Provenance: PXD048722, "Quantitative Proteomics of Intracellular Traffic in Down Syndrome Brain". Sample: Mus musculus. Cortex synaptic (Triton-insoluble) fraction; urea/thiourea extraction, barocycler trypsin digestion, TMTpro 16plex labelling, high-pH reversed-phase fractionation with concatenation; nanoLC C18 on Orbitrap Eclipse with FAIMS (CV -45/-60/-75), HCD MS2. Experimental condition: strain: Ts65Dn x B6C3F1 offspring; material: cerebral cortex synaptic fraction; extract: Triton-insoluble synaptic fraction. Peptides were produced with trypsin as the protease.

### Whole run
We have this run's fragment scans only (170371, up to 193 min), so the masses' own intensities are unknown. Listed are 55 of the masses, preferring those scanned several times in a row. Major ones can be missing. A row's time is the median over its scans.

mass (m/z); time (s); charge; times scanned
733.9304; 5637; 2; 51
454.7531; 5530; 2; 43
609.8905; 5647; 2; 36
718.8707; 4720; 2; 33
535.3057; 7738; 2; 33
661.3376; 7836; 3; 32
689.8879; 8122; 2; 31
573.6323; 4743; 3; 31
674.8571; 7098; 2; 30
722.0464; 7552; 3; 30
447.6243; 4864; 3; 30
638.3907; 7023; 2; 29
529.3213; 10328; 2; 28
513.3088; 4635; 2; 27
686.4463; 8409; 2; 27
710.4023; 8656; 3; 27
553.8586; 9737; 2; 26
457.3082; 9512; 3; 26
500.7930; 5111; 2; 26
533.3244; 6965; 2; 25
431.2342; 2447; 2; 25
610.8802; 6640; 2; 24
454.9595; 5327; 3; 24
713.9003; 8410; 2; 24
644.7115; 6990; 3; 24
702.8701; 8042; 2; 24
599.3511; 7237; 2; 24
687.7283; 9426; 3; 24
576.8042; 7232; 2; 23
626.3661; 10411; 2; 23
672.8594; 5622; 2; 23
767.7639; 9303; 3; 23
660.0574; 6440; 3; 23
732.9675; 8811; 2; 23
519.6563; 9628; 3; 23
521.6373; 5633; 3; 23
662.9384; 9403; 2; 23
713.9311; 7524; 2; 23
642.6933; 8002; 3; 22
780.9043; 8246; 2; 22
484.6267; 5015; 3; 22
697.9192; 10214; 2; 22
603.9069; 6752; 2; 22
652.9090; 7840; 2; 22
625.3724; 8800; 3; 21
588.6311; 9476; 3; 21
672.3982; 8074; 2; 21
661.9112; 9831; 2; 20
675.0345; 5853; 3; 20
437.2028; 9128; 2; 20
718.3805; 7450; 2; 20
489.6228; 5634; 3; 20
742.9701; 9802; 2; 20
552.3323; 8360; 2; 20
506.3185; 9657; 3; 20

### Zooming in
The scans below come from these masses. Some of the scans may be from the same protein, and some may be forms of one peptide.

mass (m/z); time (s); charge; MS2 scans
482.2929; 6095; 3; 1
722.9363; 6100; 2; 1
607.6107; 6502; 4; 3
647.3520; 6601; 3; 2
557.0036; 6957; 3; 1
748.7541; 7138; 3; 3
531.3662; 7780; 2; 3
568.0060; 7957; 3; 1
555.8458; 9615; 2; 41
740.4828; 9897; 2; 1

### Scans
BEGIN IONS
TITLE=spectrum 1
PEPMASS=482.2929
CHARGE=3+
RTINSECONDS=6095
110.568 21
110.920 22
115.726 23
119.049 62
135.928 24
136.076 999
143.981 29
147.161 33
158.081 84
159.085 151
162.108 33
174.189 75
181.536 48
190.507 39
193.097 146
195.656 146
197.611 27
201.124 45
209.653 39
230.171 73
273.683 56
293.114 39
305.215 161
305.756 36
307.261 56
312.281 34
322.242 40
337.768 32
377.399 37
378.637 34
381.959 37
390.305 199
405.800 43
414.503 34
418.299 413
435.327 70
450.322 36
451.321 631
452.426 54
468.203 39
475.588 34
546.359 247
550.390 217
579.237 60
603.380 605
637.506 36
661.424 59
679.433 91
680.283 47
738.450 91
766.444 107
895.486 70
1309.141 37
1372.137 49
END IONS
Matches:
  (tmtpro)-IQGYEVK(tmtpro) (prob. 99%)
Source protein: Contactin-4 (Cntn4, Q69Z26)
Fragment ions: 136.076 (Imm-Y), 293.114 (int YE), 305.215 (whole tag), 390.305 (a1), 418.299 (b1), 451.321 (y1), 546.359 (b2), 550.390 (y2), 603.380 (b3), 661.424 (y3-18), 679.433 (y3), 738.450 (a4), 766.444 (b4), 895.486 (b5)

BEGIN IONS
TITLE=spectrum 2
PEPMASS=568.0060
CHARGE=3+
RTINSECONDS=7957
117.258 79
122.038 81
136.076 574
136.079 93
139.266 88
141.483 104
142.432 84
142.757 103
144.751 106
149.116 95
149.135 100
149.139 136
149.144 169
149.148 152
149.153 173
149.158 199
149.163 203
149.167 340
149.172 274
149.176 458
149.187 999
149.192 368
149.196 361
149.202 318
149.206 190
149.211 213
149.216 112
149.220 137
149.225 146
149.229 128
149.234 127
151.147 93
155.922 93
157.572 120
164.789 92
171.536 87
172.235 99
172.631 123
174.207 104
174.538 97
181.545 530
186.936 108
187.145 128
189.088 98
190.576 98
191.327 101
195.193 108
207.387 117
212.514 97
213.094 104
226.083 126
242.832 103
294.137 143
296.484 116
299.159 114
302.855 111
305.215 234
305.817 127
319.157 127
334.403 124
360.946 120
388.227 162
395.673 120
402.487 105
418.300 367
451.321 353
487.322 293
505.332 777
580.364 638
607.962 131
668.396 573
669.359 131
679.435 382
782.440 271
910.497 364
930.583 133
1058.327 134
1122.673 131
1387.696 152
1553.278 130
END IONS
Matches:
  (tmtpro)-LSYNQLVEK(tmtpro) (prob. 99%)
Source protein: Ubiquitin carboxyl-terminal hydrolase MINDY-1 (Mindy1, Q76LS9)
Fragment ions: 136.076 (Imm-Y), 305.215 (whole tag), 418.300 (b1), 451.321 (y1), 487.322 (b2-18), 505.332 (b2), 580.364 (y2), 668.396 (b3), 679.435 (y3), 782.440 (b4), 910.497 (b5)

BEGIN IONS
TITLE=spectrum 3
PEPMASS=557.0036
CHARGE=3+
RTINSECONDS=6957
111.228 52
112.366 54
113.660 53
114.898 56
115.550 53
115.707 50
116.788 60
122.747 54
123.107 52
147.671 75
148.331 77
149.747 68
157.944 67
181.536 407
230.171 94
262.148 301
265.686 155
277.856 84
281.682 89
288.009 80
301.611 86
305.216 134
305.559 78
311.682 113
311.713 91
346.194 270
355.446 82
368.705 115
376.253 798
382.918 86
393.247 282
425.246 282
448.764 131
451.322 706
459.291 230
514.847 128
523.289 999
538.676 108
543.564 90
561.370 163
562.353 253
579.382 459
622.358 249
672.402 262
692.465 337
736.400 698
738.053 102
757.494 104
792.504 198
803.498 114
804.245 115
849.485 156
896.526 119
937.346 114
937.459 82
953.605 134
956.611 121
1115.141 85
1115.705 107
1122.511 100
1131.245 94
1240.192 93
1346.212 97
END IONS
Matches:
  (tmtpro)-AM(ox)VNLQIQK(tmtpro) (prob. 99%)
Source protein: CDGSH iron-sulfur domain-containing protein 1 (Cisd1, Q91WS0)
Fragment ions: 281.682 (y2-17^2), 305.216 (whole tag), 376.253 (b1), 451.322 (y1), 459.291 (b2-64), 523.289 (b2), 561.370 (y2-18), 562.353 (y2-17), 579.382 (y2), 622.358 (b3), 672.402 (b4-64), 692.465 (y3), 736.400 (b4), 803.498 (y4-17), 849.485 (b5)

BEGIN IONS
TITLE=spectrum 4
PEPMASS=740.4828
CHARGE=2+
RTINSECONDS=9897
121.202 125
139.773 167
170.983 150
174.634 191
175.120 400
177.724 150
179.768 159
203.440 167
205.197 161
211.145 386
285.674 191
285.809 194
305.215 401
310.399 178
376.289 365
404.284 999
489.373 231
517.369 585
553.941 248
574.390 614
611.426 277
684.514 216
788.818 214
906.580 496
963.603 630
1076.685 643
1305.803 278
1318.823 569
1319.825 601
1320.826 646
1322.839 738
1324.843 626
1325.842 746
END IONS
Matches:
  (tmtpro)-VLGPPTPLILR (prob. 99%)
Source protein: Contactin-4 (Cntn4, Q69Z26)
Fragment ions: 175.120 (y1), 211.145 (int PL), 305.215 (whole tag), 376.289 (a1), 404.284 (b1), 489.373 (a2), 517.369 (b2), 574.390 (b3), 611.426 (y5), 906.580 (y8), 963.603 (y9), 1076.685 (y10)

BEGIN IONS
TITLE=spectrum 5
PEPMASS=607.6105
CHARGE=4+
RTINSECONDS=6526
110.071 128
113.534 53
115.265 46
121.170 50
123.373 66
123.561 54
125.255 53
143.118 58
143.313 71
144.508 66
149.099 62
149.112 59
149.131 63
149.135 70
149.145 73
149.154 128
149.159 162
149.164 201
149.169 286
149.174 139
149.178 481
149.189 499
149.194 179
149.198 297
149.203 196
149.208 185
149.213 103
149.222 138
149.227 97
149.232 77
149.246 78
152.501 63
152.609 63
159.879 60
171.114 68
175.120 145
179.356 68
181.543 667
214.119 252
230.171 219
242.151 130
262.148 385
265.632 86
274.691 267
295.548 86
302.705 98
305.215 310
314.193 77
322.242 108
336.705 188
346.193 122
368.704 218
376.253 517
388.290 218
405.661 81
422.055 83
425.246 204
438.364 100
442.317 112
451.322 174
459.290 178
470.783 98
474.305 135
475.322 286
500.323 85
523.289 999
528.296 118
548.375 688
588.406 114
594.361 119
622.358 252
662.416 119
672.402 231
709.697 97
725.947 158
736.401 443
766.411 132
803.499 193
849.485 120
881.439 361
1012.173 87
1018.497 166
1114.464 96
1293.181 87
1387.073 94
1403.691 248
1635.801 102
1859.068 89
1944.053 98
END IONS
Against scan 3, the neutral mass is about 758.42 Da heavier. The peaks in common include scan 3's b1, b2, b3, b4, b5 and y1.
Matches:
  (tmtpro)-AM(ox)VNLQIQK(tmtpro)DNPK(tmtpro) (prob. 99%)
Source protein: CDGSH iron-sulfur domain-containing protein 1 (Cisd1, Q91WS0)
Fragment ions: 274.691 (y2^2), 305.215 (whole tag), 376.253 (b1), 451.322 (y1), 459.290 (b2-64), 523.289 (b2), 548.375 (y2), 594.361 (a3), 622.358 (b3), 662.416 (y3), 672.402 (b4-64), 725.947 (y7^2), 736.401 (b4), 849.485 (b5)

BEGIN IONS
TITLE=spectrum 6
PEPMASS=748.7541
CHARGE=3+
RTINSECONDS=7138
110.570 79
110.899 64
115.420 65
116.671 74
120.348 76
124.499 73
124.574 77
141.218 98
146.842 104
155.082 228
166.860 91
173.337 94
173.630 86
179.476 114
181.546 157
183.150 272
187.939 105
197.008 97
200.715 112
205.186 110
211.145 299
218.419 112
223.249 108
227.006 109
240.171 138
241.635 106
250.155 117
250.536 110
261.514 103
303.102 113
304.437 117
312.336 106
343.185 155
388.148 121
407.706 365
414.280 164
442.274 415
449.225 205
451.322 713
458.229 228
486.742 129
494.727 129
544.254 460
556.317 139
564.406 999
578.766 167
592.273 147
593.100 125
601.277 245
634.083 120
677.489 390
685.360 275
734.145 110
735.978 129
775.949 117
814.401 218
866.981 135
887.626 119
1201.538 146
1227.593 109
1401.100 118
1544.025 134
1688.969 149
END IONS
Matches:
  (tmtpro)-HNEETGDNVGPLIIK(tmtpro) (prob. 99%)
Source protein: CDGSH iron-sulfur domain-containing protein 1 (Cisd1, Q91WS0)
Fragment ions: 155.082 (int GP), 183.150 (int PL-28), 211.145 (int PL), 343.185 (b3^2), 388.148 (int TGDN), 407.706 (b4^2), 414.280 (a1), 442.274 (b1), 449.225 (b5-18^2), 451.322 (y1), 458.229 (b5^2), 486.742 (b6^2), 544.254 (b7^2), 556.317 (b2), 564.406 (y2), 592.273 (b8-18^2), 601.277 (b8^2), 677.489 (y3), 685.360 (b3), 814.401 (b4), 887.626 (y5), 1201.538 (b8)

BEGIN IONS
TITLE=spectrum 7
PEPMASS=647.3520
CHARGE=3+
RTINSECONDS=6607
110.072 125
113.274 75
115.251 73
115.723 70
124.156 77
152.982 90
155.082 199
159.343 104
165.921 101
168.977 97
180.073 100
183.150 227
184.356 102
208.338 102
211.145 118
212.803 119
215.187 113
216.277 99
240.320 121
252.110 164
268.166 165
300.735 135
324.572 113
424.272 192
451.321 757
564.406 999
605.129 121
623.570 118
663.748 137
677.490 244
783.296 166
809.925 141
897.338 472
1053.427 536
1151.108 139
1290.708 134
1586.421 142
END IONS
Compared with scan 6, the neutral mass is about 304.21 Da lighter. Recurring here: scan 6's y1, y2 and y3. Moved by the same mass: scan 6's b2 to 252.110, b8 to 897.338.
Matches:
  HNEETGDNVGPLIIK(tmtpro) (prob. 99%)
Source protein: CDGSH iron-sulfur domain-containing protein 1 (Cisd1, Q91WS0)
Fragment ions: 110.072 (Imm-H), 155.082 (int GP), 183.150 (int PL-28), 211.145 (int PL), 252.110 (b2), 268.166 (int GPL), 451.321 (y1), 564.406 (y2), 677.490 (y3), 783.296 (b7), 897.338 (b8), 1053.427 (b10)

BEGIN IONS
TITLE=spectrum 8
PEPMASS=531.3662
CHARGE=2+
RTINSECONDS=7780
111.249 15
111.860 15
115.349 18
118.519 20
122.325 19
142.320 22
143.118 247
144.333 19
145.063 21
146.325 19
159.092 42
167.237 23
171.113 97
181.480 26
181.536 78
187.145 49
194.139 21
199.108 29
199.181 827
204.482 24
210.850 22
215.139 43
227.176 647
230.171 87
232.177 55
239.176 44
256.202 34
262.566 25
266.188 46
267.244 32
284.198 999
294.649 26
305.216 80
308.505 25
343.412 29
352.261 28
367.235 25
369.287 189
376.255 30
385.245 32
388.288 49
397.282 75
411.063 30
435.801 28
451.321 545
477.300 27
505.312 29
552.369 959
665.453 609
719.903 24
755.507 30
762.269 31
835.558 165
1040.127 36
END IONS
Matches:
  LLGIITK(tmtpro) (prob. 45%)
  LLGLITK(tmtpro) (prob. 45%)
Source protein: H(+)/Cl(-) exchange transporter 4 (Clcn4, Q61418) (or a close relative)
Fragment ions (top candidate): 143.118 (int LG-28), 171.113 (int LG), 187.145 (int IT-28), 199.181 (a2), 215.139 (int IT), 227.176 (b2), 256.202 (a3), 266.188 (b3-18), 284.198 (b3), 305.216 (whole tag), 369.287 (a4), 385.245 (int GIIT), 397.282 (b4), 451.321 (y1), 552.369 (y2), 665.453 (y3), 835.558 (y5)

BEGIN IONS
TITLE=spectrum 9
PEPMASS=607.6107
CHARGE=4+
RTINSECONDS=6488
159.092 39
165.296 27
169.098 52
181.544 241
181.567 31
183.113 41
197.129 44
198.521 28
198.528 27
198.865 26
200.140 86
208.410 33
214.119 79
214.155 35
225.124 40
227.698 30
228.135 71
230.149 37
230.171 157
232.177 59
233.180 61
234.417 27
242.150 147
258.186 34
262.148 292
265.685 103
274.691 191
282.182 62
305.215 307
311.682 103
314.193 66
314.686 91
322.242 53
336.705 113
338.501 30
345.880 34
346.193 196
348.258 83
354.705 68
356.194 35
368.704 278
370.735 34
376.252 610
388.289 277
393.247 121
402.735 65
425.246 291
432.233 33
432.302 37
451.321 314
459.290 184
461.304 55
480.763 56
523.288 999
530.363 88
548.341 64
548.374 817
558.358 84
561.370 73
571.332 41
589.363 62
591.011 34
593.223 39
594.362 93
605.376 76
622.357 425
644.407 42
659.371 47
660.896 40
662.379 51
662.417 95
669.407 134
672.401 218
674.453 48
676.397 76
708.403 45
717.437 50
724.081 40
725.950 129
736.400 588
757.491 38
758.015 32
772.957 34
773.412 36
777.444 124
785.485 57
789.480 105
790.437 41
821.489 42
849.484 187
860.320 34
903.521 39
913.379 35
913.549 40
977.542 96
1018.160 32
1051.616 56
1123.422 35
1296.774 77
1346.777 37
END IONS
The same precursor as scan 5. The peaks in common include scan 5's b3, b4, b5, y1, y2, y2^2, y3 and y7^2.
Matches:
  (tmtpro)-AM(ox)VNLQIQK(tmtpro)DNPK(tmtpro) (prob. 99%)
Source protein: CDGSH iron-sulfur domain-containing protein 1 (Cisd1, Q91WS0)
Fragment ions: 200.140 (int NL-28), 214.119 (int VN), 214.155 (int LQ-28), 228.135 (int NL), 242.150 (int LQ), 274.691 (y2^2), 305.215 (whole tag), 348.258 (a1), 356.194 (int NLQ), 376.252 (b1), 451.321 (y1), 459.290 (b2-64), 523.288 (b2), 530.363 (y2-18), 548.341 (int K(tmtpro)D), 548.374 (y2), 558.358 (b3-64), 561.370 (int QK(tmtpro)), 594.362 (a3), 605.376 (y5^2), 622.357 (b3), 644.407 (y3-18), 660.896 (y6-17^2), 662.379 (int K(tmtpro)DN), 662.417 (y3), 669.407 (y6^2), 672.401 (b4-64), 674.453 (int IQK(tmtpro)), 676.397 (int QK(tmtpro)D), 708.403 (a4), 717.437 (y7-17^2), 725.950 (y7^2), 736.400 (b4), 777.444 (y4), 785.485 (b5-64), 789.480 (int IQK(tmtpro)D), 790.437 (int QK(tmtpro)DN), 821.489 (a5), 849.484 (b5), 913.549 (b6-64), 977.542 (b6)

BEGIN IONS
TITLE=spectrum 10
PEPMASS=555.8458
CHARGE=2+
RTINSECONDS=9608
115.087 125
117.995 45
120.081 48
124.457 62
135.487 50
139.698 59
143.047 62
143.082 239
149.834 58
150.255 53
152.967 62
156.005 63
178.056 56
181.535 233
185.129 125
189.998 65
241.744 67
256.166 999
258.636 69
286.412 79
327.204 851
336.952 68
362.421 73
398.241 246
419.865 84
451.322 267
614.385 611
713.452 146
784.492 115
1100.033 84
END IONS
Matches: not identified

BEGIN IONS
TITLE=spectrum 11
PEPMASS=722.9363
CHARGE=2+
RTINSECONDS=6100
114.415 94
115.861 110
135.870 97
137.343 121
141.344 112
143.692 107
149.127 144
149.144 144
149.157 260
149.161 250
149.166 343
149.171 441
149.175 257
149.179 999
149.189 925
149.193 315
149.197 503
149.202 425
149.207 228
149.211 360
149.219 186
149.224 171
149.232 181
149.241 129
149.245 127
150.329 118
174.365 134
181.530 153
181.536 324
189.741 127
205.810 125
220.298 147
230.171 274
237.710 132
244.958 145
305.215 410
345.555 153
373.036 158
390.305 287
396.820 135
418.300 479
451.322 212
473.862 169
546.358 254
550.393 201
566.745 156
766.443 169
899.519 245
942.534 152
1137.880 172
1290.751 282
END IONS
The same neutral mass as scan 1, at another charge and at about the same time. The peaks in common include scan 1's b1, b2, b4, y1 and y2.
Matches:
  (tmtpro)-IQGYEVK(tmtpro) (prob. 90%)
Source protein: Contactin-4 (Cntn4, Q69Z26)
Fragment ions: 305.215 (whole tag), 390.305 (a1), 418.300 (b1), 451.322 (y1), 546.358 (b2), 550.393 (y2), 766.443 (b4), 899.519 (y5)

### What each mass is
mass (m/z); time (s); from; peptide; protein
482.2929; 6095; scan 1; (tmtpro)-IQGYEVK(tmtpro); Cntn4
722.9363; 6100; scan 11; (tmtpro)-IQGYEVK(tmtpro); Cntn4
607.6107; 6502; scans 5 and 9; (tmtpro)-AM(ox)VNLQIQK(tmtpro)DNPK(tmtpro); Cisd1
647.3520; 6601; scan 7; HNEETGDNVGPLIIK(tmtpro); Cisd1
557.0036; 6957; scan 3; (tmtpro)-AM(ox)VNLQIQK(tmtpro); Cisd1
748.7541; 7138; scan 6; (tmtpro)-HNEETGDNVGPLIIK(tmtpro); Cisd1
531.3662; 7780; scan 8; LLGIITK(tmtpro) (I or L uncertain); Clcn4 (or a close relative)
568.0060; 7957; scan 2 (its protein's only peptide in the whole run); (tmtpro)-LSYNQLVEK(tmtpro); Mindy1 (rests on one peptide)
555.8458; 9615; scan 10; unassigned; -
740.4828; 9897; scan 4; (tmtpro)-VLGPPTPLILR; Cntn4

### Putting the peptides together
- Scans 1, 4 and 11: 2 peptides of Contactin-4 (Cntn4, Q69Z26). These scans cover residues 205-215 and 833-839 of its 1026 residues.
- Scans 3, 5, 6, 7 and 9: 3 peptides of CDGSH iron-sulfur domain-containing protein 1 (Cisd1, Q91WS0). These scans cover residues 43-55 and 90-104 of its 108 residues.